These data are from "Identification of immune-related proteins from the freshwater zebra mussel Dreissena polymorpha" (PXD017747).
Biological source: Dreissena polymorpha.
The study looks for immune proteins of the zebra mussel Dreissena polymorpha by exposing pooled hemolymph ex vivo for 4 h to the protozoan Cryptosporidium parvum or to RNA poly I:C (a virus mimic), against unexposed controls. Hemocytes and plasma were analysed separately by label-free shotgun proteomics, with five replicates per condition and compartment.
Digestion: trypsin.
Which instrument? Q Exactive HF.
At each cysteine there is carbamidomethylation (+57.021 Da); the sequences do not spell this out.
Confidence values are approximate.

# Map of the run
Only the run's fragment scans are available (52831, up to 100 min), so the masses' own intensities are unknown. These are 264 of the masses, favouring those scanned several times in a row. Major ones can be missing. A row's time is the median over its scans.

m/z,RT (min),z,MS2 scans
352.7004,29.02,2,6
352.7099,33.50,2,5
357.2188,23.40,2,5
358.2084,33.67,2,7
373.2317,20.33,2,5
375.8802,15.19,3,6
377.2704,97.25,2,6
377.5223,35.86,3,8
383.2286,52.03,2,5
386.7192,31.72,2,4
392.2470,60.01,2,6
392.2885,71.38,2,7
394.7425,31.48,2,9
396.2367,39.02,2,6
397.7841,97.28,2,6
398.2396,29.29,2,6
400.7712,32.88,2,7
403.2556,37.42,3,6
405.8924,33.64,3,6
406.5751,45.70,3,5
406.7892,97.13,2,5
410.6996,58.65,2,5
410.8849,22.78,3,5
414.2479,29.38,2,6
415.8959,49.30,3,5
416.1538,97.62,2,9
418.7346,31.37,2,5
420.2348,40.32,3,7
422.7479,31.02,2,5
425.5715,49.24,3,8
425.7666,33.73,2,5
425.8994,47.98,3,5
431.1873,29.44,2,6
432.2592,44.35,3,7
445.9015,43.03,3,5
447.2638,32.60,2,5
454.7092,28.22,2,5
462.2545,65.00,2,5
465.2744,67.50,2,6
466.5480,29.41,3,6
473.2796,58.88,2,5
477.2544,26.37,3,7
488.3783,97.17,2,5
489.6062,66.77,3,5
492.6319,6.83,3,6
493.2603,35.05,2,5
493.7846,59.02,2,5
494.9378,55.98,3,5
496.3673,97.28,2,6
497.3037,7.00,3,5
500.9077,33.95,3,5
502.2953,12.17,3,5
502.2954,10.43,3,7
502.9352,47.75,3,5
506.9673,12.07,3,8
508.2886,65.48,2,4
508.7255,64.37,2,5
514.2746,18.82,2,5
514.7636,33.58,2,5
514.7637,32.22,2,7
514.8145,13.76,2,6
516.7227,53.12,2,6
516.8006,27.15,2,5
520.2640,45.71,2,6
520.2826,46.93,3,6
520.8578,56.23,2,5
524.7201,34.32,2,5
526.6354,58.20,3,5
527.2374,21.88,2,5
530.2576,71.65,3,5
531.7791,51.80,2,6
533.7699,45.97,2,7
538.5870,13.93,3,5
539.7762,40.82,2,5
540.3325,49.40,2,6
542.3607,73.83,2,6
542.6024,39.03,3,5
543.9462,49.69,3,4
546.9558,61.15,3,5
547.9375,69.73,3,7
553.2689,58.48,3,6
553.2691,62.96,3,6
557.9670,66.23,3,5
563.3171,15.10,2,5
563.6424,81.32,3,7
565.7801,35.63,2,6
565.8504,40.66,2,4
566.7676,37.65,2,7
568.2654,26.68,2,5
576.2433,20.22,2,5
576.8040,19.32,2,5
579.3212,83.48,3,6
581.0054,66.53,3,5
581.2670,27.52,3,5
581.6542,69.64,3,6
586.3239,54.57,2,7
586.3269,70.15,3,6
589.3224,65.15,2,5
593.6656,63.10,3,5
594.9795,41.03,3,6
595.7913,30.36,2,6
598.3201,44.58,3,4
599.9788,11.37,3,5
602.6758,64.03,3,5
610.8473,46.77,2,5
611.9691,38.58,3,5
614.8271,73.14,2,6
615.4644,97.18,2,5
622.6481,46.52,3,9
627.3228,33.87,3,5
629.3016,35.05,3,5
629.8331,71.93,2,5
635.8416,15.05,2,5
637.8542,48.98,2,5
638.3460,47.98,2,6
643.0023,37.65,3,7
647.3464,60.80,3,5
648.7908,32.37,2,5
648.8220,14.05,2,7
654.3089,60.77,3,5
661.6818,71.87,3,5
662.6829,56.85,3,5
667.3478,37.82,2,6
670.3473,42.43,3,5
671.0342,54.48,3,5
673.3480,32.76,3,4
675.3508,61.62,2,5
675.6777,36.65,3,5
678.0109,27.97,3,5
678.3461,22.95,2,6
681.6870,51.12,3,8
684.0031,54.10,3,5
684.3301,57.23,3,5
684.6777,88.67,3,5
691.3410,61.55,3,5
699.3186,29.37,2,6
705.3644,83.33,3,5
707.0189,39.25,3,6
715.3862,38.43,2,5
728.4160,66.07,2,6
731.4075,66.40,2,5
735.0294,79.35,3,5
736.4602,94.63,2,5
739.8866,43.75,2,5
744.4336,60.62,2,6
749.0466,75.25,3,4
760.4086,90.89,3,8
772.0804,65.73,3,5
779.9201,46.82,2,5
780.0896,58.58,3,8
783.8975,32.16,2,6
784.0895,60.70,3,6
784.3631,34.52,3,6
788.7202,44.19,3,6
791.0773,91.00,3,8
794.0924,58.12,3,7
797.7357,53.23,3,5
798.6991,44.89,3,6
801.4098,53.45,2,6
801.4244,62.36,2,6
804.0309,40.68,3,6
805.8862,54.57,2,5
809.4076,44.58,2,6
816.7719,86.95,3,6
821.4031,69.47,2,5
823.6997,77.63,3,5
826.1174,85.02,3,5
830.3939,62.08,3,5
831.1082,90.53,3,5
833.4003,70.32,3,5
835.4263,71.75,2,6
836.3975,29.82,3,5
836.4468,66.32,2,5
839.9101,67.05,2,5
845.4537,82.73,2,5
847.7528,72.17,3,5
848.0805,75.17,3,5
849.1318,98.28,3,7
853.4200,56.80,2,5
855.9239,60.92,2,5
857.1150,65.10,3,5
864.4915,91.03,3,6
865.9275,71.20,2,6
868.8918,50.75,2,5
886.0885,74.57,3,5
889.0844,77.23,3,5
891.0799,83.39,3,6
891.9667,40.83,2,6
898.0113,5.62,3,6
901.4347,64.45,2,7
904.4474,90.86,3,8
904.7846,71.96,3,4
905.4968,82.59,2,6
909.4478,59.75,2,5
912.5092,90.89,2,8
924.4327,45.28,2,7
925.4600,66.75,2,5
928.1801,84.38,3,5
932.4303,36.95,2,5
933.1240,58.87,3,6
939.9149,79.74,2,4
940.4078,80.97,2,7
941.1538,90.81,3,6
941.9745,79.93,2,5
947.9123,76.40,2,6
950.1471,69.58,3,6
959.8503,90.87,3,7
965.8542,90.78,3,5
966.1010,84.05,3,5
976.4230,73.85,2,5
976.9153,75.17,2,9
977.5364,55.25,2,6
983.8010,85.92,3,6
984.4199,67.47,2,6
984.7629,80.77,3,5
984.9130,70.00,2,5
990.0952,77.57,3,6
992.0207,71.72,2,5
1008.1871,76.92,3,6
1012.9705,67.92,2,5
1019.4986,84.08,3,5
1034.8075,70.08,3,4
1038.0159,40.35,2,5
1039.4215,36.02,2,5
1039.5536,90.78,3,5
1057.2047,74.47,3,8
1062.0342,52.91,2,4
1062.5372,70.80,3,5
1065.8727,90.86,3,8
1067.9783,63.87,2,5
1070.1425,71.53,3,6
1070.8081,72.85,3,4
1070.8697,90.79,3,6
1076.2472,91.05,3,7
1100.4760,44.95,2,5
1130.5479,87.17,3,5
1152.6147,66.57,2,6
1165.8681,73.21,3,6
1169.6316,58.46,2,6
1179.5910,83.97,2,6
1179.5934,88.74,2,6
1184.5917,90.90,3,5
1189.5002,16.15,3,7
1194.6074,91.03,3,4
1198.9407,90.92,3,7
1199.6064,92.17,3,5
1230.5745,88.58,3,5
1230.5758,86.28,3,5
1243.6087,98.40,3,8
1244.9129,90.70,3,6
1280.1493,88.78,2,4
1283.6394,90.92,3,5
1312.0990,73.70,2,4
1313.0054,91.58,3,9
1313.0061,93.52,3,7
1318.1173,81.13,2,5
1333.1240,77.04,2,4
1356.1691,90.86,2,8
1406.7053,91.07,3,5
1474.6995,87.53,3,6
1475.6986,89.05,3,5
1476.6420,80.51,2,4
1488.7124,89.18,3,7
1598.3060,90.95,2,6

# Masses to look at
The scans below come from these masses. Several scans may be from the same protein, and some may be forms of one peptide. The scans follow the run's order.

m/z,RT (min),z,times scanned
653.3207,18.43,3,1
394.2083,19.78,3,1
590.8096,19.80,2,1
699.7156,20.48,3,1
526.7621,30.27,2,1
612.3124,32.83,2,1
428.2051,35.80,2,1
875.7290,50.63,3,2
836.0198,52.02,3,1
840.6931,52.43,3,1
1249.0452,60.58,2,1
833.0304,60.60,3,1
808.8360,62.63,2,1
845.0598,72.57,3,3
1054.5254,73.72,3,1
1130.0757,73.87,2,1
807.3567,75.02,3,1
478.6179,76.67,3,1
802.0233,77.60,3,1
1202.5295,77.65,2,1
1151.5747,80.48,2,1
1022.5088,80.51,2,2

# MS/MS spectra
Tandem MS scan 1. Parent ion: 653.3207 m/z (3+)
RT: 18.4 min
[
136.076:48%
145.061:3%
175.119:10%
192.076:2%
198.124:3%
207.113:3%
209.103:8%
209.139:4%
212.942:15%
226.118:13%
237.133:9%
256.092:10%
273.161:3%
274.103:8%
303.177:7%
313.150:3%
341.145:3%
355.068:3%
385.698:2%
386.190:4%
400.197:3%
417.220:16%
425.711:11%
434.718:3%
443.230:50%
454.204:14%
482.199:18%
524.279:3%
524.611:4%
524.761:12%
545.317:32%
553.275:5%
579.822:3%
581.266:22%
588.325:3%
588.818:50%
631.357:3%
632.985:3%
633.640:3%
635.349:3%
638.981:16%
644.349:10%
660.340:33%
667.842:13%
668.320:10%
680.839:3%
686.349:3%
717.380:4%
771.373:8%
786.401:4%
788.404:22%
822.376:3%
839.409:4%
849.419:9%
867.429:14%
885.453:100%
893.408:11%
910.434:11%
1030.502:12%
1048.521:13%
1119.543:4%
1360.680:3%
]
Ions assigned: 175.119 is y1 +R, 303.177 is y3 +AG, 417.220 is y4 +N, 545.317 is y5 +K, 273.161 is y5++, 660.340 is y6 +D, 788.404 is y7 +Q, 885.453 is y8 +P, 443.230 is y8++, 1048.521 is y9 +Y, 524.761 is y9++, 1119.543 is y10 +A, 145.061 is b2 +GS, 274.103 is b3 +E, 482.199 is b5 +AH, 581.266 is b6 +V, 910.434 is b9 +SK(carb)A, 771.373 is b14++, 400.197 is y4-NH3, 385.698 is y7-H2O++, 386.190 is y7-NH3++, 434.718 is y8-NH3++, 1030.502 is y9-H2O, 680.839 is y12-NH3++, 256.092 is b3-H2O, 822.376 is b8-NH3, 893.408 is b9-NH3, 454.204 is a5, 553.275 is a6, 198.124 is internal PQ-CO, 209.103 is internal AH, 209.139 is internal HV-CO, 226.118 is internal PQ, 237.133 is internal HV, 341.145 is internal PQD, 136.076 is Y immonium
Leading candidate: GSEAHVSK(carb)AYPQDKNAGR
P(correct): 90%
Source protein: RRM domain-containing protein (DPMN_128758, A0A9D4H026)

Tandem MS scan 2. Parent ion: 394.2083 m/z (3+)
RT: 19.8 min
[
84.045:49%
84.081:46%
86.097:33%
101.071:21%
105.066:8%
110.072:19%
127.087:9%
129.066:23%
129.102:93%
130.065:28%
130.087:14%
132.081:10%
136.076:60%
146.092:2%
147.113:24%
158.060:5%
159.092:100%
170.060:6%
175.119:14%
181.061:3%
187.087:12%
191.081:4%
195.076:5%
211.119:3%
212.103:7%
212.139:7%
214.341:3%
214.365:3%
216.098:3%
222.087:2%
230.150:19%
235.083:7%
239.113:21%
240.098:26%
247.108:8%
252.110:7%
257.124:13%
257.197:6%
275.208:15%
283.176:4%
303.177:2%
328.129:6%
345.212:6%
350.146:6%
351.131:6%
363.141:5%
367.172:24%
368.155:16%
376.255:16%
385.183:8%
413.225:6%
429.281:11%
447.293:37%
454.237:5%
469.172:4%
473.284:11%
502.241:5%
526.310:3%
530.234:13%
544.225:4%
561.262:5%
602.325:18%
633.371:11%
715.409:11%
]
Ions assigned: 147.113 is y1 +K, 275.208 is y2 +K, 376.255 is y3 +T, 447.293 is y4 +A, 633.371 is y5 +W, 257.124 is b2 +QQ, 385.183 is b3 +Q, 129.102 is y1-H2O, 130.087 is y1-NH3, 257.197 is y2-H2O, 429.281 is y4-H2O, 454.237 is y7-NH3++, 239.113 is b2-H2O, 240.098 is b2-NH3, 367.172 is b3-H2O, 368.155 is b3-NH3, 530.234 is b4-H2O, 101.071 is a1, 212.139 is internal TK-H2O, 230.150 is internal TK, 84.045 is Q-NH3 immonium, 84.081 is K-NH3 immonium, 136.076 is Y immonium, 159.092 is W immonium
Leading candidate: QQQYWATKK
P(correct): 99%
Source protein: RRM domain-containing protein (DPMN_128758, A0A9D4H026)

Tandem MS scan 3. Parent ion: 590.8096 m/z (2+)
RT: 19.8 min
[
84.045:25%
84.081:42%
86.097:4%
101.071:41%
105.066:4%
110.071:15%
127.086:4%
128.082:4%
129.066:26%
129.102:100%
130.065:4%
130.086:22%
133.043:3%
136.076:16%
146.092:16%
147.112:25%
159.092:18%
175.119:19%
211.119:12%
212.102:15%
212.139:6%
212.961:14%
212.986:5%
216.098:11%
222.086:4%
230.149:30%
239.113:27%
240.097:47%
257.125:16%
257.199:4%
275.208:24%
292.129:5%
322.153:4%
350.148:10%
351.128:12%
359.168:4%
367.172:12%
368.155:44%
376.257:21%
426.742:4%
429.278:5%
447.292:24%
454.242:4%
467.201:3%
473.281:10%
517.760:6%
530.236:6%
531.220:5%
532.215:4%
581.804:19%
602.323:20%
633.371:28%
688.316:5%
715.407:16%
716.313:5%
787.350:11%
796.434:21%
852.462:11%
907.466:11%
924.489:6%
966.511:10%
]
Same neutral mass as scan 2, in a different charge state and at about the same time. Shared peaks include that scan's b2, y1, y2, y3, y4 and y5.
Ions assigned: 147.112 is y1 +K, 275.208 is y2 +K, 376.257 is y3 +T, 447.292 is y4 +A, 633.371 is y5 +W, 796.434 is y6 +Y, 924.489 is y7 +Q, 257.125 is b2 +QQ, 517.760 is b8++, 129.102 is y1-H2O, 130.086 is y1-NH3, 257.199 is y2-H2O, 429.278 is y4-H2O, 907.466 is y7-NH3, 454.242 is y7-NH3++, 239.113 is b2-H2O, 240.097 is b2-NH3, 367.172 is b3-H2O, 368.155 is b3-NH3, 530.236 is b4-H2O, 531.220 is b4-NH3, 716.313 is b5-H2O, 787.350 is b6-H2O, 101.071 is a1, 581.804 is p-H2O++, 212.139 is internal TK-H2O, 230.149 is internal TK, 292.129 is internal QY, 322.153 is internal YW-CO, 350.148 is internal YW, 359.168 is internal WAT, 84.045 is Q-NH3 immonium, 84.081 is K-NH3 immonium, 136.076 is Y immonium, 159.092 is W immonium
Leading candidate: QQQYWATKK
P(correct): 99%
Source protein: RRM domain-containing protein (DPMN_128758, A0A9D4H026)

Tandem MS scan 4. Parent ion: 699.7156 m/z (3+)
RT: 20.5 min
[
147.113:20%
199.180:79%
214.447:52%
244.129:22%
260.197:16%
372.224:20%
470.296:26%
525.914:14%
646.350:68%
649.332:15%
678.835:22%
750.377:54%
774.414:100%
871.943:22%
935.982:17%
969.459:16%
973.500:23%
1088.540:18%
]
Ions assigned: 147.113 is y1 +K, 260.197 is y2 +L, 646.350 is y8, 774.414 is y10 +GA, 973.500 is y12 +AQ, 1088.540 is y13 +D, 750.377 is y17++, 871.943 is y19++ +DK, 935.982 is y20++ +K, 470.296 is b4, 199.180 is a2, 244.129 is internal KD, 372.224 is internal KDK
Leading candidate: LIKDKPDAKDAQGAGSGGGALK
P(correct): 90%
Source protein: RRM domain-containing protein (DPMN_128758, A0A9D4H026)

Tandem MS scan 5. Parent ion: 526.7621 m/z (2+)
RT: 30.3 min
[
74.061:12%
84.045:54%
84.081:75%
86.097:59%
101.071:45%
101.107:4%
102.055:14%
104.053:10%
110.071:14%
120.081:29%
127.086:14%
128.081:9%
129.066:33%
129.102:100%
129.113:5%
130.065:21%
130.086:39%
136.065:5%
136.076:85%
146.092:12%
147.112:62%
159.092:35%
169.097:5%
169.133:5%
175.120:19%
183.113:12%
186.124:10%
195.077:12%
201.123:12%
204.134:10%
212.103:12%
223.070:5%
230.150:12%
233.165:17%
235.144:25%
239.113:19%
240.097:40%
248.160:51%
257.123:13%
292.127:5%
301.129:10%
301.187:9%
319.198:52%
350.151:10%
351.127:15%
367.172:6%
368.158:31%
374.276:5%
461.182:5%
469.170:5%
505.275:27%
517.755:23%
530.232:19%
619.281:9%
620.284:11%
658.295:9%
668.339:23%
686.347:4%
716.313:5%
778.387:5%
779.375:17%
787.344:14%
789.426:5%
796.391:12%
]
Relative to scan 2, this peptide measures about 128.09 Da lighter. The peaks in common include scan 2's b2 and y1. Shifted by that mass: scan 2's y3 to 248.160 (y2 here), y4 to 319.198 (y3 here), y5 to 505.275 (y4 here).
Ions assigned: 147.112 is y1 +K, 248.160 is y2 +T, 319.198 is y3 +A, 505.275 is y4 +W, 668.339 is y5 +Y, 796.391 is y6 +Q, 257.123 is b2 +QQ, 129.102 is y1-H2O, 130.086 is y1-NH3, 230.150 is y2-H2O, 301.187 is y3-H2O, 778.387 is y6-H2O, 779.375 is y6-NH3, 239.113 is b2-H2O, 240.097 is b2-NH3, 367.172 is b3-H2O, 368.158 is b3-NH3, 530.232 is b4-H2O, 716.313 is b5-H2O, 787.344 is b6-H2O, 101.071 is a1, 517.755 is p-H2O++, 292.127 is internal QY, 350.151 is internal YW, 74.061 is T immonium, 84.045 is Q-NH3 immonium, 84.081 is K-NH3 immonium, 101.107 is K immonium, 136.076 is Y immonium, 159.092 is W immonium
Leading candidate: QQQYWATK
P(correct): 99%
Source protein: RRM domain-containing protein (DPMN_128758, A0A9D4H026)

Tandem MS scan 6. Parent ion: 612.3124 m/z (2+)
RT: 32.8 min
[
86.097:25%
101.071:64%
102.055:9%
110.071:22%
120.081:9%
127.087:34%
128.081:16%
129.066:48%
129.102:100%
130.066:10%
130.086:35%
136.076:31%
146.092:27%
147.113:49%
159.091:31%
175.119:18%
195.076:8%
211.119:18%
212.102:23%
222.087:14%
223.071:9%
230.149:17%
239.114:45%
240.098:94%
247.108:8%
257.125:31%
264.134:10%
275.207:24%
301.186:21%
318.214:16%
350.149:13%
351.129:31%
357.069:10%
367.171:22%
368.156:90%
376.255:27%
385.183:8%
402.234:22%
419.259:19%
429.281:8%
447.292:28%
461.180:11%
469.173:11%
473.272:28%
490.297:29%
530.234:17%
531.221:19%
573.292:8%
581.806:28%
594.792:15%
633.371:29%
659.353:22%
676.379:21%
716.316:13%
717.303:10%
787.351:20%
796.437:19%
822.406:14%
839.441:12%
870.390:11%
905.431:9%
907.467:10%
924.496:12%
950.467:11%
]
Against scan 3, the neutral mass is about 43.01 Da heavier. Shared peaks include scan 3's b2 and y1. Moved by the same mass: scan 3's y2 to 318.214, y3 to 419.259, y4 to 490.297, y5 to 676.379, y6 to 839.441.
Ions assigned: 147.113 is y1 +K, 318.214 is y2 +K(carb), 419.259 is y3 +T, 490.297 is y4 +A, 676.379 is y5 +W, 839.441 is y6 +Y, 257.125 is b2 +QQ, 385.183 is b3 +Q, 129.102 is y1-H2O, 130.086 is y1-NH3, 301.186 is y2-NH3, 402.234 is y3-NH3, 473.272 is y4-NH3, 659.353 is y5-NH3, 822.406 is y6-NH3, 950.467 is y7-NH3, 239.114 is b2-H2O, 240.098 is b2-NH3, 367.171 is b3-H2O, 368.156 is b3-NH3, 530.234 is b4-H2O, 531.221 is b4-NH3, 716.316 is b5-H2O, 717.303 is b5-NH3, 787.351 is b6-H2O, 101.071 is a1, 350.149 is internal YW, 136.076 is Y immonium, 159.091 is W immonium
Leading candidate: QQQYWATK(carb)K
P(correct): 90%
Source protein: RRM domain-containing protein (DPMN_128758, A0A9D4H026)

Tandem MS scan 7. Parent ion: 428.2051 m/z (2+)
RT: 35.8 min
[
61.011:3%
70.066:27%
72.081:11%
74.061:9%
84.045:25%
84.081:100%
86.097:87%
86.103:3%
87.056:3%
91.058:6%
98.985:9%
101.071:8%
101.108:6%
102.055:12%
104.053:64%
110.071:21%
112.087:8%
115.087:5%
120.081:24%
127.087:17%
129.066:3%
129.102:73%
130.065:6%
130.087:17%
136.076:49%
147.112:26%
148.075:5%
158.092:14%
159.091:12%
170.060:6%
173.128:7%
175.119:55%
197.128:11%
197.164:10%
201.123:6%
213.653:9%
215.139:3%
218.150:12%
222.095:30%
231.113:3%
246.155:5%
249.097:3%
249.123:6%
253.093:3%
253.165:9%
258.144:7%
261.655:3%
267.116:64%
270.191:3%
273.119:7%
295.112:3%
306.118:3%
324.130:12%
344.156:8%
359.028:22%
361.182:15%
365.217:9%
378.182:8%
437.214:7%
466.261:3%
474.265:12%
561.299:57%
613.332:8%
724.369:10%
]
Ions assigned: 175.119 is y1 +R, 361.182 is y3 +AD, 474.265 is y4 +L, 561.299 is y5 +S, 724.369 is y6 +Y, 295.112 is b2 +MY, 158.092 is y1-NH3, 273.119 is y2-NH3, 344.156 is y3-NH3, 267.116 is a2, 173.128 is internal SL-CO, 201.123 is internal SL, 86.097 is L/I immonium, 104.053 is M immonium, 112.087 is R-NH3 immonium, 136.076 is Y immonium
Leading candidate: MYSLADR
P(correct): 98%
Source protein: Dipeptidyl peptidase 3 (DPMN_086530, A0A9D4QVA4)

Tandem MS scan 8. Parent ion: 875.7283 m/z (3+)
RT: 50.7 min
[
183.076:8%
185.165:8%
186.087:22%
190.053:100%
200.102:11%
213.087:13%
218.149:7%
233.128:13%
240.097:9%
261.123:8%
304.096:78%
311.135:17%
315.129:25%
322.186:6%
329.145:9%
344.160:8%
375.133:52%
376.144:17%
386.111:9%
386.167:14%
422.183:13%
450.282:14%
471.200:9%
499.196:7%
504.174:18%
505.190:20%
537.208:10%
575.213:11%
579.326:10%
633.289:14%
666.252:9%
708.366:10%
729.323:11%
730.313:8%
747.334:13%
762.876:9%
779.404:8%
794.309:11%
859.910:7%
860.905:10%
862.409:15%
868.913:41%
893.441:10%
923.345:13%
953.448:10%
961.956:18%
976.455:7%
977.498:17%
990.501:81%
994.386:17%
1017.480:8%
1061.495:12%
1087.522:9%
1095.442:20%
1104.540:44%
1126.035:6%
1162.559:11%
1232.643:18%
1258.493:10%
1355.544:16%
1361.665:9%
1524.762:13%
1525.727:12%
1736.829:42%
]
Ions assigned: 450.282 is y3 +FRK, 579.326 is y4 +E, 708.366 is y5 +E, 779.404 is y6 +A, 893.441 is y7 +N, 990.501 is y8 +P, 1104.540 is y9 +N, 1232.643 is y10 +K, 1361.665 is y11 +E, 1524.762 is y12 +Y, 762.876 is y12++, 1736.829 is y14 +PD, 868.913 is y14++, 961.956 is y15++ +W, 1061.495 is y17++ +AQ, 1126.035 is y18++ +E, 190.053 is b1 +(ac)-M(ox), 304.096 is b2 +N, 375.133 is b3 +A, 504.174 is b4 +E, 575.213 is b5 +A, 1087.522 is y9-NH3, 859.910 is y14-H2O++, 953.448 is y15-NH3++, 1017.480 is y16-NH3++, 240.097 is b2-CH4SO, 311.135 is b3-CH4SO, 186.087 is internal NA, 200.102 is internal AQ, 213.087 is internal PD, 315.129 is internal NAE, 329.145 is internal EAQ, 386.167 is internal NAEA, 505.190 is internal PDYE, 633.289 is internal PDYEK, 747.334 is internal PDYEKN
Leading candidate: (ac)-M(ox)NAEAQWPDYEKNPNAEEFRK
P(correct): 99%
Source protein: RRM domain-containing protein (DPMN_128758, A0A9D4H026)

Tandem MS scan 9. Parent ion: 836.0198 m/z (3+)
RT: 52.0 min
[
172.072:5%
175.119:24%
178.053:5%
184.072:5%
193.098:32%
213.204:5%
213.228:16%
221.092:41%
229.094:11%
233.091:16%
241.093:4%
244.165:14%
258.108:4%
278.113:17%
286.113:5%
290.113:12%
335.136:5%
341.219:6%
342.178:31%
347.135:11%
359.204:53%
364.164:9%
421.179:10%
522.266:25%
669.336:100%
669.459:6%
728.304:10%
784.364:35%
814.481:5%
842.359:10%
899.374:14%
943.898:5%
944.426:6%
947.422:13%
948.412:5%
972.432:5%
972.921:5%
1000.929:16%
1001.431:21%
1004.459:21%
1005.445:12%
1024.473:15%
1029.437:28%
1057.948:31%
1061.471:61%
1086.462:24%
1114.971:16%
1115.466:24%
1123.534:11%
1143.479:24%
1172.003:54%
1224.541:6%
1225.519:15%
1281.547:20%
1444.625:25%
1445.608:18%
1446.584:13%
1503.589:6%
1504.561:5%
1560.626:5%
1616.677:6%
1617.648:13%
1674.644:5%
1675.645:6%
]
Ions assigned: 175.119 is y1 +R, 359.204 is y3 +PS, 522.266 is y4 +Y, 669.336 is y5 +F, 784.364 is y6 +D, 1004.459 is y8 +GY, 1061.471 is y9 +G, 1224.541 is y10 +Y, 1281.547 is y11 +G, 1444.625 is y12 +Y, 1616.677 is y14 +GD, 943.898 is y17++ +GGR, 972.432 is y18++ +G, 1000.929 is y19++ +G, 1029.437 is y20++ +G, 1057.948 is y21++ +G, 1086.462 is y22++ +G, 1114.971 is y23++ +G, 1143.479 is y24++ +G, 1172.003 is y25++ +G, 221.092 is b2 +YG, 278.113 is b3 +G, 335.136 is b4 +G, 947.422 is b13, 1225.519 is b15 +DY, 1445.608 is b17 +GY, 342.178 is y3-NH3, 193.098 is a2, 172.072 is internal GGG, 229.094 is internal GGGG, 1001.431 is y19++ isotope, 1115.466 is y23++ isotope
Leading candidate: YGGGGGGGGGGRGDYGYGGYDFYPSR
P(correct): 99%
Source protein: RRM domain-containing protein (DPMN_128758, A0A9D4H026)

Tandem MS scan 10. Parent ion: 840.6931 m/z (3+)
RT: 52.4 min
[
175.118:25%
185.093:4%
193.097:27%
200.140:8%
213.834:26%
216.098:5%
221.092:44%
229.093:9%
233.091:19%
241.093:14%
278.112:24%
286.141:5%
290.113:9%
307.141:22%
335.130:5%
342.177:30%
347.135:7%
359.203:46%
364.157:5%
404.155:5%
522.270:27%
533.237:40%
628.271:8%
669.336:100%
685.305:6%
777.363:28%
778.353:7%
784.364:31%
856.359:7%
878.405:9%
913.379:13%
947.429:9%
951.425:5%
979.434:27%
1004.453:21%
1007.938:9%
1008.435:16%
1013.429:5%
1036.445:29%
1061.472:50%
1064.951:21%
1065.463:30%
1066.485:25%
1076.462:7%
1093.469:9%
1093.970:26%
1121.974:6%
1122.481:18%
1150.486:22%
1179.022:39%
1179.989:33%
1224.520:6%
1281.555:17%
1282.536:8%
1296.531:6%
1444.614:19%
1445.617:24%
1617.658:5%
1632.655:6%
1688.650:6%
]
Ions assigned: 175.118 is y1 +R, 359.203 is y3 +PS, 522.270 is y4 +Y, 669.336 is y5 +F, 784.364 is y6 +D, 947.429 is y7 +Y, 1004.453 is y8 +G, 1061.472 is y9 +G, 1224.520 is y10 +Y, 1281.555 is y11 +G, 1444.614 is y12 +Y, 979.434 is y18++, 1007.938 is y19++ +G, 1036.445 is y20++ +G, 1064.951 is y21++ +G, 1093.469 is y22++ +G, 1121.974 is y23++ +G, 1150.486 is y24++ +G, 1179.022 is y25++ +G, 221.092 is b2 +YG, 278.112 is b3 +G, 335.130 is b4 +G, 1076.462 is b14, 1296.531 is b16 +YG, 342.177 is y3-NH3, 193.097 is a2, 307.141 is a4, 185.093 is internal PS, 229.093 is internal GGGG, 1008.435 is y19++ isotope, 1445.617 is y12 isotope
Leading candidate: YGGGGGGGGGGRGD(me)YGYGGYDFYPSR
P(correct): 45%
Competing matches: YGGGGGGGGGGR(me)GDYGYGGYDFYPSR 40%
The site of the modification is ambiguous.
Source protein: RRM domain-containing protein (DPMN_128758, A0A9D4H026)

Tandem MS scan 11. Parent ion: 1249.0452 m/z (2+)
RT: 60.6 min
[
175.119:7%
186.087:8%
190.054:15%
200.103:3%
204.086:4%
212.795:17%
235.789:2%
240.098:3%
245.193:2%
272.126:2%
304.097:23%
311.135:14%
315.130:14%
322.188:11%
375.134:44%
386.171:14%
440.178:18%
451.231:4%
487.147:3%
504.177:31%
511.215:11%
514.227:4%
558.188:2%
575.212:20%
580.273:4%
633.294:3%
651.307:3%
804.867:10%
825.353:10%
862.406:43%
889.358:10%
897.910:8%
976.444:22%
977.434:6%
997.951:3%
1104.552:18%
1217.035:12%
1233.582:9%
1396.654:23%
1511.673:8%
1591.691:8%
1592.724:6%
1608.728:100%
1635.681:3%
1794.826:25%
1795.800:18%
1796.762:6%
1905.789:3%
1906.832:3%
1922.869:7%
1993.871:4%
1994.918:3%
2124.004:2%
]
Against scan 8, the neutral mass is about 128.09 Da lighter. Shared peaks include scan 8's b1, b2, b3, b4 and b5. Shifted by that mass: that scan's y3 to 322.188 (y2 here), y4 to 451.231 (y3 here), y5 to 580.273 (y4 here), y6 to 651.307 (y5 here), y8 to 862.406 (y7 here).
Ions assigned: 175.119 is y1 +R, 322.188 is y2 +F, 451.231 is y3 +E, 580.273 is y4 +E, 651.307 is y5 +A, 862.406 is y7 +PN, 976.444 is y8 +N, 1104.552 is y9 +K, 1233.582 is y10 +E, 1396.654 is y11 +Y, 1511.673 is y12 +D, 1608.728 is y13 +P, 804.867 is y13++, 1794.826 is y14 +W, 897.910 is y14++, 1922.869 is y15 +Q, 190.054 is b1 +(ac)-M(ox), 304.097 is b2 +N, 375.134 is b3 +A, 504.177 is b4 +E, 575.212 is b5 +A, 889.358 is b7 +QW, 1635.681 is b13, 633.294 is y5-H2O, 1591.691 is y13-NH3, 240.098 is b2-CH4SO, 311.135 is b3-CH4SO, 440.178 is b4-CH4SO, 487.147 is b4-NH3, 511.215 is b5-CH4SO, 558.188 is b5-NH3, 825.353 is b7-CH4SO, 1217.035 is p-CH4SO++, 186.087 is internal NA, 200.103 is internal AQ, 272.126 is internal AEA, 315.130 is internal NAE
Leading candidate: (ac)-M(ox)NAEAQWPDYEKNPNAEEFR
P(correct): 99%
Source protein: RRM domain-containing protein (DPMN_128758, A0A9D4H026)

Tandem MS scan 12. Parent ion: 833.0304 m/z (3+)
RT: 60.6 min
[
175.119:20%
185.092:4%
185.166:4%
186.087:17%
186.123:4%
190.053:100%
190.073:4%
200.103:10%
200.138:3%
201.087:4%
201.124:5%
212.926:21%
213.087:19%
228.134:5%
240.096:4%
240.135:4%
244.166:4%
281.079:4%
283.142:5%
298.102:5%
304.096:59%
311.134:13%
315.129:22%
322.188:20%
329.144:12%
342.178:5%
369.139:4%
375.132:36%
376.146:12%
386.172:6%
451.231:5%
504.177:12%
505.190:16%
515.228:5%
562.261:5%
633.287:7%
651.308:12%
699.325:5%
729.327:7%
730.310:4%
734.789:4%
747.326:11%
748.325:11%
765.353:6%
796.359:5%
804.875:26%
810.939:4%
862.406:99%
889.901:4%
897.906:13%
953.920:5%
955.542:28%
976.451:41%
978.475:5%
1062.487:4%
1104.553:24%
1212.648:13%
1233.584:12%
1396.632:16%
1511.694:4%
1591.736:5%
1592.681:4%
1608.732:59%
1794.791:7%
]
The same neutral mass as scan 11, in a different charge state and at about the same time. Recurring here: scan 11's y9, y10, y11, y12, y13, y13++, y14 and y14++.
Ions assigned: 175.119 is y1 +R, 322.188 is y2 +F, 451.231 is y3 +E, 651.308 is y5 +AE, 765.353 is y6 +N, 862.406 is y7 +P, 976.451 is y8 +N, 1104.553 is y9 +K, 1233.584 is y10 +E, 1396.632 is y11 +Y, 1511.694 is y12 +D, 1608.732 is y13 +P, 804.875 is y13++, 1794.791 is y14 +W, 897.906 is y14++, 190.053 is b1 +(ac)-M(ox), 304.096 is b2 +N, 375.132 is b3 +A, 504.177 is b4 +E, 562.261 is y4-H2O, 748.325 is y6-NH3, 747.326 is y12-H2O++, 796.359 is y13-NH3++, 240.096 is b2-CH4SO, 311.134 is b3-CH4SO, 185.092 is internal PD-CO, 186.087 is internal NA, 200.103 is internal AQ, 201.087 is internal AE, 213.087 is internal PD, 283.142 is internal PNA, 315.129 is internal NAE, 329.144 is internal EAQ, 505.190 is internal PDYE, 515.228 is internal EAQW, 633.287 is internal PDYEK
Leading candidate: (ac)-M(ox)NAEAQWPDYEKNPNAEEFR
P(correct): 99%
Source protein: RRM domain-containing protein (DPMN_128758, A0A9D4H026)

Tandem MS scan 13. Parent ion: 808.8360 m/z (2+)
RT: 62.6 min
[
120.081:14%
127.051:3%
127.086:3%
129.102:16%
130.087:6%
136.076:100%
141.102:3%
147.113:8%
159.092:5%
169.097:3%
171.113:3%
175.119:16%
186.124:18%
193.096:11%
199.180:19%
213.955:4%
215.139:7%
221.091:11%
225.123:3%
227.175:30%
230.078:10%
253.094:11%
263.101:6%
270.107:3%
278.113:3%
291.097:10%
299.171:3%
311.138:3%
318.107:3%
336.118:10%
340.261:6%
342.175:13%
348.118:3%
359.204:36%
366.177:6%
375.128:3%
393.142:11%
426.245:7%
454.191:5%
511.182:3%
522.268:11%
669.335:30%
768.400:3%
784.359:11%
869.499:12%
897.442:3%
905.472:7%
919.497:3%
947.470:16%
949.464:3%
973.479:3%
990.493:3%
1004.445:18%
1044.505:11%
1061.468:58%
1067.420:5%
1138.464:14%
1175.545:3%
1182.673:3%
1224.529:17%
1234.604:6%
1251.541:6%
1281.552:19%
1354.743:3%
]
Compared with scan 9, this peptide measures about 889.38 Da lighter. The peaks in common include scan 9's y3, y4, y5, y6, y8, y9, y10 and y11.
Ions assigned: 175.119 is y1 +R, 359.204 is y3 +PS, 522.268 is y4 +Y, 669.335 is y5 +F, 784.359 is y6 +D, 1004.445 is y8 +GY, 1061.468 is y9 +G, 1224.529 is y10 +Y, 1281.552 is y11 +G, 336.118 is b3 +GDY, 393.142 is b4 +G, 342.175 is y3-NH3, 318.107 is b3-H2O, 375.128 is b4-H2O, 193.096 is internal YG-CO, 221.091 is internal YG, 263.101 is internal DF, 278.113 is internal GYG, 311.138 is internal FY, 120.081 is F immonium, 136.076 is Y immonium
Leading candidate: GDYGYGGYDFYPSR
P(correct): 99%
Source protein: RRM domain-containing protein (DPMN_128758, A0A9D4H026)

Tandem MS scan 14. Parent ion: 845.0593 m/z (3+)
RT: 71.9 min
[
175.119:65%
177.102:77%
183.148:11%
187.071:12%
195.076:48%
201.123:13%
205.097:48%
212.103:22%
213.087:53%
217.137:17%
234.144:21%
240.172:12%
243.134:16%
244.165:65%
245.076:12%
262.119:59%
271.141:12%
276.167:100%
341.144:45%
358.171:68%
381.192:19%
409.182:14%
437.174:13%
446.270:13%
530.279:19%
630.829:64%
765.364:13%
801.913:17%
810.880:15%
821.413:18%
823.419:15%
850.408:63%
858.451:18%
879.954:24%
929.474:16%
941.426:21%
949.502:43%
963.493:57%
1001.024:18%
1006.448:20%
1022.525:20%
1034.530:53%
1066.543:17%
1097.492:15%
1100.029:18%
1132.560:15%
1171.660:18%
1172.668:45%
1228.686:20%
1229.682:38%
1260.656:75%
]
Ions assigned: 821.413 is y6, 949.502 is y7 +K, 1260.656 is y10 +PVD, 630.829 is y10++, 941.426 is y15++, 205.097 is b2 +GF, 262.119 is b3 +G, 409.182 is b4 +F, 177.102 is a2, 381.192 is a4
Leading candidate: GFGFIEFDDEDPVDKCNLMRK selected as M+1
P(correct): 90%
Source protein: RRM domain-containing protein (DPMN_128758, A0A9D4H026)

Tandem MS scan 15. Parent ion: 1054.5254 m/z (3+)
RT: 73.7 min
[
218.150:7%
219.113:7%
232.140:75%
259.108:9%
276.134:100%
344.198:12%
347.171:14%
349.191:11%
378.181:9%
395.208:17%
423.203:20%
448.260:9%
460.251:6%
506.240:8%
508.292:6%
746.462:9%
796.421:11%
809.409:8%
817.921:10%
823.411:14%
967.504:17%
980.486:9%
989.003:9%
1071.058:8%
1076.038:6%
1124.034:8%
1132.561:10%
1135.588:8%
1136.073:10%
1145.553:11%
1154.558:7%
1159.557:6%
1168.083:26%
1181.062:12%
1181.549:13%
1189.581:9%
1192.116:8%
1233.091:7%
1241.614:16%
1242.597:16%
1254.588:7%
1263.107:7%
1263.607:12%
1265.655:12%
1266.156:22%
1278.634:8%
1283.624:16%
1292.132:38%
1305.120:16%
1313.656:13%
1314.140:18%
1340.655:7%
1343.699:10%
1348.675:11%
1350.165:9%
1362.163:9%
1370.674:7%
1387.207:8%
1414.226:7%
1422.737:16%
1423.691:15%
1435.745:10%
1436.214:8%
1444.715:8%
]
Ions assigned: -
Leading candidate: unknown

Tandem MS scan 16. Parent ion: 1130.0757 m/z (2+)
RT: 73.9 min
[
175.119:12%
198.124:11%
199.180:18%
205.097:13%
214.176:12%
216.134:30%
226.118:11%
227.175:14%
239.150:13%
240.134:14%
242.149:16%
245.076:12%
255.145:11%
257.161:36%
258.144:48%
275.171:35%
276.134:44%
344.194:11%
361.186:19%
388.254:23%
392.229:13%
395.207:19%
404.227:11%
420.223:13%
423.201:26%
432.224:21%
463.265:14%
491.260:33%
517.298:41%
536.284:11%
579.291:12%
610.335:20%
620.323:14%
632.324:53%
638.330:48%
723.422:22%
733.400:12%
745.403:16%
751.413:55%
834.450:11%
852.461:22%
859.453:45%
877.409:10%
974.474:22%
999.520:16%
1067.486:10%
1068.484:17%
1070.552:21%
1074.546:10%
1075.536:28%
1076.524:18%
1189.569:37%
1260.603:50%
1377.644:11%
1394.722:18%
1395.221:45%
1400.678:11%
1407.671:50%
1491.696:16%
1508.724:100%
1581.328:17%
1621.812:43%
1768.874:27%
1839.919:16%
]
Ions assigned: 275.171 is y2 +QK, 388.254 is y3 +I, 517.298 is y4 +E, 632.324 is y5 +D, 745.403 is y6 +I, 859.453 is y7 +N, 974.474 is y8 +D, 1075.536 is y9 +T, 1189.569 is y10 +N, 1260.603 is y11 +A, 1407.671 is y12 +F, 1508.724 is y13 +T, 1621.812 is y14 +I, 1768.874 is y15 +F, 1839.919 is y16 +A, 216.134 is b2 +SK, 420.223 is b4 +GF, 491.260 is b5 +A, 638.330 is b6 +F, 751.413 is b7 +I, 852.461 is b8 +T, 999.520 is b9 +F, 1400.678 is b13, 257.161 is y2-H2O, 258.144 is y2-NH3, 1491.696 is y13-NH3, 198.124 is b2-H2O, 255.145 is b3-H2O, 620.323 is b6-H2O, 733.400 is b7-H2O, 834.450 is b8-H2O, 392.229 is a4, 463.265 is a5, 610.335 is a6, 723.422 is a7, 205.097 is internal GF, 242.149 is internal IQ, 245.076 is internal DE, 276.134 is internal GFA, 404.227 is internal KGFA, 423.201 is internal GFAF
Leading candidate: SKGFAFITFANTDNIDEIQK
P(correct): 90%
Source protein: RRM domain-containing protein (DPMN_128758, A0A9D4H026)

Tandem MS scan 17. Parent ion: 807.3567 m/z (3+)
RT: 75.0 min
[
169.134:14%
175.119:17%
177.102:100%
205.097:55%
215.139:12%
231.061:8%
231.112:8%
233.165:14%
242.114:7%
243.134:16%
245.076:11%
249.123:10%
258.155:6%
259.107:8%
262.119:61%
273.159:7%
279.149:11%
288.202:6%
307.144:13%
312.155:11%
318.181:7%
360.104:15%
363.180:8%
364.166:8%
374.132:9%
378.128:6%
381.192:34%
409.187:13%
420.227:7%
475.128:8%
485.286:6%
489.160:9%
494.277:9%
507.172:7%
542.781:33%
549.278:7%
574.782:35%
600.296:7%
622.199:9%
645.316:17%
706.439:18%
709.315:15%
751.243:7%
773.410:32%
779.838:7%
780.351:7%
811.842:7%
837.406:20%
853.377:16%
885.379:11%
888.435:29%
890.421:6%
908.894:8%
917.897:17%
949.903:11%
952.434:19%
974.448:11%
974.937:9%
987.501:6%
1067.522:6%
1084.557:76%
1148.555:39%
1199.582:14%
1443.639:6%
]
Ions assigned: 175.119 is y1 +R, 549.278 is y4 +NLM(ox), 709.315 is y5 +C, 837.406 is y6 +K, 952.434 is y7 +D, 1148.555 is y9 +PV, 574.782 is y9++, 811.842 is y13++, 885.379 is y14++ +F, 949.903 is y15++ +E, 205.097 is b2 +GF, 262.119 is b3 +G, 409.187 is b4 +F, 258.155 is y2-CH4SO, 485.286 is y4-CH4SO, 645.316 is y5-CH4SO, 773.410 is y6-CH4SO, 888.435 is y7-CH4SO, 987.501 is y8-CH4SO, 1084.557 is y9-CH4SO, 542.781 is y9-CH4SO++, 1199.582 is y10-CH4SO, 779.838 is y13-CH4SO++, 853.377 is y14-CH4SO++, 917.897 is y15-CH4SO++, 177.102 is a2, 381.192 is a4, 312.155 is internal DPV, 318.181 is internal GFI, 360.104 is internal DDE, 378.128 is internal FDD, 475.128 is internal DDED, 507.172 is internal EFDD
Leading candidate: GFGFIEFDDEDPVDKCNLM(ox)R
P(correct): 99%
Source protein: RRM domain-containing protein (DPMN_128758, A0A9D4H026)

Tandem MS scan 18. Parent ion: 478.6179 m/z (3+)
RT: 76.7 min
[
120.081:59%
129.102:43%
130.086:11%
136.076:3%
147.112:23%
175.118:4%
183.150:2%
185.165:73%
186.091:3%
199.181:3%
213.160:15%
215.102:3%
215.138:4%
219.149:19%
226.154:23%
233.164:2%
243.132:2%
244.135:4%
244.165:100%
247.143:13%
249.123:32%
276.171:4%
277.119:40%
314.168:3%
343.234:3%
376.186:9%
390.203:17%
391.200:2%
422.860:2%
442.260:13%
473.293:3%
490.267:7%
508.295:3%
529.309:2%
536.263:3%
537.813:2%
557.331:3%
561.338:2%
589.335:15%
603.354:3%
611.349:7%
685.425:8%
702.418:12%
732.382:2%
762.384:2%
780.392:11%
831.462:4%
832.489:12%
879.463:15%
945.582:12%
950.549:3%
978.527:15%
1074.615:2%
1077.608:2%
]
Ions assigned: 147.112 is y1 +K, 244.165 is y2 +P, 343.234 is y3 +V, 557.331 is y5 +DV, 685.425 is y6 +K, 832.489 is y7 +F, 945.582 is y8 +L, 473.293 is y8++, 1074.615 is y9 +E, 537.813 is y9++, 611.349 is y10++ +F, 213.160 is b2 +IV, 129.102 is y1-H2O, 130.086 is y1-NH3, 226.154 is y2-H2O, 185.165 is a2, 215.102 is internal DV, 215.138 is internal EL-CO, 219.149 is internal VF-CO, 243.132 is internal EL, 247.143 is internal VF, 249.123 is internal FE-CO, 276.171 is internal FK, 277.119 is internal FE, 314.168 is internal DVV, 376.186 is internal VFE, 390.203 is internal FEL, 391.200 is internal FKD, 490.267 is internal FKDV, 120.081 is F immonium
Leading candidate: IVFELFKDVVPK
P(correct): 99%
Source protein: Peptidyl-prolyl cis-trans isomerase (DPMN_100766, A0A9D4LJU8)

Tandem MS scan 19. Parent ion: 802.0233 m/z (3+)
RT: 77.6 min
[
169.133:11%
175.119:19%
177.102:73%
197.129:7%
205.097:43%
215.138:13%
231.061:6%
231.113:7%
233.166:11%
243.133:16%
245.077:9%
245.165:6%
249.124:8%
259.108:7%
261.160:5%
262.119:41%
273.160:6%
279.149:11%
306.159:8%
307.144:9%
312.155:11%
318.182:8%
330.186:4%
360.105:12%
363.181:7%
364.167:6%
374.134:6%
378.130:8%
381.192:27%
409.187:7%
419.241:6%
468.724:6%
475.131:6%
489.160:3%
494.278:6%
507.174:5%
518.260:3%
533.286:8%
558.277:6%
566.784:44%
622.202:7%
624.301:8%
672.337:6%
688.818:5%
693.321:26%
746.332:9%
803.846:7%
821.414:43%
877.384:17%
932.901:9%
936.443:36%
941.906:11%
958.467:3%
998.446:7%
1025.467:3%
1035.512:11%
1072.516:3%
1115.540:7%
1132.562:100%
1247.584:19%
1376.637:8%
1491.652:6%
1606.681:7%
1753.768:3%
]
Compared with scan 17, this peptide measures about 16.00 Da lighter. Recurring here: scan 17's b2, b3, b4 and y1. Shifted by that mass: that scan's y4 to 533.286, y5 to 693.321, y6 to 821.414, y7 to 936.443, y9 to 1132.562.
Ions assigned: 175.119 is y1 +R, 306.159 is y2 +M, 419.241 is y3 +L, 533.286 is y4 +N, 693.321 is y5 +C, 821.414 is y6 +K, 936.443 is y7 +D, 468.724 is y7++, 1035.512 is y8 +V, 518.260 is y8++, 1132.562 is y9 +P, 566.784 is y9++, 1247.584 is y10 +D, 624.301 is y10++, 1376.637 is y11 +E, 688.818 is y11++, 1491.652 is y12 +D, 746.332 is y12++, 1606.681 is y13 +D, 803.846 is y13++, 1753.768 is y14 +F, 877.384 is y14++, 941.906 is y15++ +E, 998.446 is y16++ +I, 205.097 is b2 +GF, 262.119 is b3 +G, 409.187 is b4 +F, 1115.540 is y9-NH3, 558.277 is y9-NH3++, 932.901 is y15-H2O++, 177.102 is a2, 381.192 is a4, 169.133 is internal PV-CO, 197.129 is internal PV, 215.138 is internal IE-CO, 231.061 is internal DD, 233.166 is internal FI-CO, 243.133 is internal IE, 245.077 is internal DE, 261.160 is internal FI, 312.155 is internal DPV, 318.182 is internal GFI, 360.105 is internal DDE, 378.130 is internal FDD, 475.131 is internal DDED, 507.174 is internal EFDD
Leading candidate: GFGFIEFDDEDPVDKCNLMR
P(correct): 99%
Source protein: RRM domain-containing protein (DPMN_128758, A0A9D4H026)

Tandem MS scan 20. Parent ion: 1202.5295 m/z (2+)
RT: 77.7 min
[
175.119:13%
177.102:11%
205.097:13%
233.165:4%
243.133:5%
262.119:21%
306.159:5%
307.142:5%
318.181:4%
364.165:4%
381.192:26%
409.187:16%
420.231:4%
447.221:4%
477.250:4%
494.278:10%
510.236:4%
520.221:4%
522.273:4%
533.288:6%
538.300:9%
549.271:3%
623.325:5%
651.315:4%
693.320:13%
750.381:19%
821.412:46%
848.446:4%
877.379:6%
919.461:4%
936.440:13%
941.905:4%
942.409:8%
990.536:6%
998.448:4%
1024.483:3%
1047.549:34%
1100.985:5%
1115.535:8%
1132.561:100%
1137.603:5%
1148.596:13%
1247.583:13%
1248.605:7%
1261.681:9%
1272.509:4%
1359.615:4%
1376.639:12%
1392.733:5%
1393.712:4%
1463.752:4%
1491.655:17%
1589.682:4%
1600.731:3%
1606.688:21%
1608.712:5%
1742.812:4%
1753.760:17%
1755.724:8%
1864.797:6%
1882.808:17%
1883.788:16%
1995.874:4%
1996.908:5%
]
The same neutral mass as scan 19, in a different charge state and at about the same time. Shared peaks include that scan's y10, y11, y12, y13, y14, y14++, y15++ and y16++.
Ions assigned: 175.119 is y1 +R, 306.159 is y2 +M, 533.288 is y4 +NL, 693.320 is y5 +C, 821.412 is y6 +K, 936.440 is y7 +D, 1132.561 is y9 +PV, 1247.583 is y10 +D, 1376.639 is y11 +E, 1491.655 is y12 +D, 1606.688 is y13 +D, 1753.760 is y14 +F, 877.379 is y14++, 1882.808 is y15 +E, 941.905 is y15++, 1995.874 is y16 +I, 998.448 is y16++, 205.097 is b2 +GF, 262.119 is b3 +G, 409.187 is b4 +F, 522.273 is b5 +I, 651.315 is b6 +E, 1272.509 is b11, 1115.535 is y9-NH3, 1359.615 is y11-NH3, 1589.682 is y13-NH3, 1864.797 is y15-H2O, 177.102 is a2, 381.192 is a4, 494.278 is a5, 243.133 is internal IE, 318.181 is internal GFI
Leading candidate: GFGFIEFDDEDPVDKCNLMR
P(correct): 99%
Source protein: RRM domain-containing protein (DPMN_128758, A0A9D4H026)

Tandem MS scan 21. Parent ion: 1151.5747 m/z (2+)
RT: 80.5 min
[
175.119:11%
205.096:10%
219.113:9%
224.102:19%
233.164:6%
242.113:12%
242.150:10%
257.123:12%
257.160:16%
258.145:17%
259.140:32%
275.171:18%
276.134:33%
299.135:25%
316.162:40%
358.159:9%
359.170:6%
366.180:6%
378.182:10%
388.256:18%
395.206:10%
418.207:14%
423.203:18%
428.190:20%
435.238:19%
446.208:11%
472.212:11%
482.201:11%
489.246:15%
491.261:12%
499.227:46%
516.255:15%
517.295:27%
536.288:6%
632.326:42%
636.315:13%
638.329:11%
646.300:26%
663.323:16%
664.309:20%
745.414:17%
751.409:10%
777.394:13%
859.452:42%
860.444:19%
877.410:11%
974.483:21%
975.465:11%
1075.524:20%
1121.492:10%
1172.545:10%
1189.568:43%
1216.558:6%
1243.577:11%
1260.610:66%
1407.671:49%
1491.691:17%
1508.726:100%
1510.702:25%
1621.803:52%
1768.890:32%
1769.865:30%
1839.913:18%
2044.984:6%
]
Relative to scan 16, the neutral mass is about 43.00 Da heavier. Recurring here: scan 16's y9, y10, y11, y12, y13, y14, y15 and y16. Moved by the same mass: scan 16's b2 to 259.140.
Ions assigned: 275.171 is y2 +QK, 388.256 is y3 +I, 517.295 is y4 +E, 632.326 is y5 +D, 745.414 is y6 +I, 859.452 is y7 +N, 974.483 is y8 +D, 1075.524 is y9 +T, 1189.568 is y10 +N, 1260.610 is y11 +A, 1407.671 is y12 +F, 1508.726 is y13 +T, 1621.803 is y14 +I, 1768.890 is y15 +F, 1839.913 is y16 +A, 259.140 is b2 +SK(carb), 316.162 is b3 +G, 257.160 is y2-H2O, 258.145 is y2-NH3, 1172.545 is y10-NH3, 1243.577 is y11-NH3, 1491.691 is y13-NH3, 242.113 is b2-NH3, 299.135 is b3-NH3, 446.208 is b4-NH3, 516.255 is b5-H2O, 663.323 is b6-H2O, 664.309 is b6-NH3, 777.394 is b7-NH3, 205.096 is internal GF, 219.113 is internal FA, 242.150 is internal IQ, 276.134 is internal GFA, 358.159 is internal IDE, 366.180 is internal FAF, 423.203 is internal GFAF
Leading candidate: SK(carb)GFAFITFANTDNIDEIQK
P(correct): 90%
Source protein: RRM domain-containing protein (DPMN_128758, A0A9D4H026)

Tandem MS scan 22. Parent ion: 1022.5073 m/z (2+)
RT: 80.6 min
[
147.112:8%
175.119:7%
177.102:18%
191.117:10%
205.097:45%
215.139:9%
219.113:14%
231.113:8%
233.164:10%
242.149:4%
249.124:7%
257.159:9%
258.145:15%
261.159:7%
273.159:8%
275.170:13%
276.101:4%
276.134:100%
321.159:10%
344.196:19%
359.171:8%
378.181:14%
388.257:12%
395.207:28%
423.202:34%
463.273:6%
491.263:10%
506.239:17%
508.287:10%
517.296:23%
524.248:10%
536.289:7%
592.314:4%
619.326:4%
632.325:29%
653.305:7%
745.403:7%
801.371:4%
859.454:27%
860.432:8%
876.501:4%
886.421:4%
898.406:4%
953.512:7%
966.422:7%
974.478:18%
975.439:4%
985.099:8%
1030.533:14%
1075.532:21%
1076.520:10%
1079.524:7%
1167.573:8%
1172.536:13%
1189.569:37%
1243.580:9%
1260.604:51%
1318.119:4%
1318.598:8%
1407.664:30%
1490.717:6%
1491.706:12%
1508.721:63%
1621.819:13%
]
Compared with scan 16, the neutral mass is about 215.14 Da lighter. Shared peaks include scan 16's y7, y8, y9, y10, y11, y12, y13 and y14. Shifted by that mass: that scan's b6 to 423.202 (b4 here), b7 to 536.289 (b5 here).
Ions assigned: 147.112 is y1 +K, 275.170 is y2 +Q, 388.257 is y3 +I, 517.296 is y4 +E, 632.325 is y5 +D, 745.403 is y6 +I, 859.454 is y7 +N, 974.478 is y8 +D, 1075.532 is y9 +T, 1189.569 is y10 +N, 1260.604 is y11 +A, 1407.664 is y12 +F, 1508.721 is y13 +T, 1621.819 is y14 +I, 205.097 is b2 +GF, 276.134 is b3 +A, 423.202 is b4 +F, 536.289 is b5 +I, 257.159 is y2-H2O, 258.145 is y2-NH3, 1172.536 is y10-NH3, 1243.580 is y11-NH3, 1490.717 is y13-H2O, 1491.706 is y13-NH3, 619.326 is b6-H2O, 177.102 is a2, 395.207 is a4, 191.117 is internal FA-CO, 215.139 is internal IT, 219.113 is internal FA, 231.113 is internal TF-H2O, 233.164 is internal FI-CO, 242.149 is internal IQ, 249.124 is internal TF, 261.159 is internal FI
Leading candidate: GFAFITFANTDNIDEIQK
P(correct): 99%
Source protein: RRM domain-containing protein (DPMN_128758, A0A9D4H026)

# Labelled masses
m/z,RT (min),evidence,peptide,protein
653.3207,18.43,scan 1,GSEAHVSK(carb)AYPQDKNAGR,RRM domain-containing protein (A0A9D4H026)
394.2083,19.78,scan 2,QQQYWATKK,RRM domain-containing protein (A0A9D4H026)
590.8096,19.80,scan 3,QQQYWATKK,RRM domain-containing protein (A0A9D4H026)
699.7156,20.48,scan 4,LIKDKPDAKDAQGAGSGGGALK,RRM domain-containing protein (A0A9D4H026)
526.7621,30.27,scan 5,QQQYWATK,RRM domain-containing protein (A0A9D4H026)
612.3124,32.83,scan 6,QQQYWATK(carb)K,RRM domain-containing protein (A0A9D4H026)
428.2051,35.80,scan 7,MYSLADR,Dipeptidyl peptidase 3 (A0A9D4QVA4)
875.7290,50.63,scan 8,(ac)-M(ox)NAEAQWPDYEKNPNAEEFRK,RRM domain-containing protein (A0A9D4H026)
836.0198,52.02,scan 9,YGGGGGGGGGGRGDYGYGGYDFYPSR,RRM domain-containing protein (A0A9D4H026)
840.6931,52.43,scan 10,YGGGGGGGGGGRGD(me)YGYGGYDFYPSR (site uncertain),RRM domain-containing protein (A0A9D4H026)
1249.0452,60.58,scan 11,(ac)-M(ox)NAEAQWPDYEKNPNAEEFR,RRM domain-containing protein (A0A9D4H026)
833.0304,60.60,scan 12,(ac)-M(ox)NAEAQWPDYEKNPNAEEFR,RRM domain-containing protein (A0A9D4H026)
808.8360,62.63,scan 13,GDYGYGGYDFYPSR,RRM domain-containing protein (A0A9D4H026)
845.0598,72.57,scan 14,GFGFIEFDDEDPVDKCNLMRK selected as M+1,RRM domain-containing protein (A0A9D4H026)
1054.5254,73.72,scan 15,unassigned,-
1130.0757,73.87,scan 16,SKGFAFITFANTDNIDEIQK,RRM domain-containing protein (A0A9D4H026)
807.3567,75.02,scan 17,GFGFIEFDDEDPVDKCNLM(ox)R,RRM domain-containing protein (A0A9D4H026)
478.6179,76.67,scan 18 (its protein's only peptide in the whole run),IVFELFKDVVPK,Peptidyl-prolyl cis-trans isomerase (A0A9D4LJU8) (rests on one peptide)
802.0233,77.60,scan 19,GFGFIEFDDEDPVDKCNLMR,RRM domain-containing protein (A0A9D4H026)
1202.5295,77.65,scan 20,GFGFIEFDDEDPVDKCNLMR,RRM domain-containing protein (A0A9D4H026)
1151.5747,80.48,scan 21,SK(carb)GFAFITFANTDNIDEIQK,RRM domain-containing protein (A0A9D4H026)
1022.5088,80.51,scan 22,GFAFITFANTDNIDEIQK,RRM domain-containing protein (A0A9D4H026)

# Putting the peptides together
- Scans 1, 2, 3, 4, 5, 6, 8, 9, 10, 11, 12, 13, 14, 16, 17, 19, 20, 21 and 22: 12 peptides of RRM domain-containing protein (DPMN_128758, A0A9D4H026). These scans cover residues 1-21, 61-80, 100-108, 142-184, 189-206 and 237-262 of its 279 residues.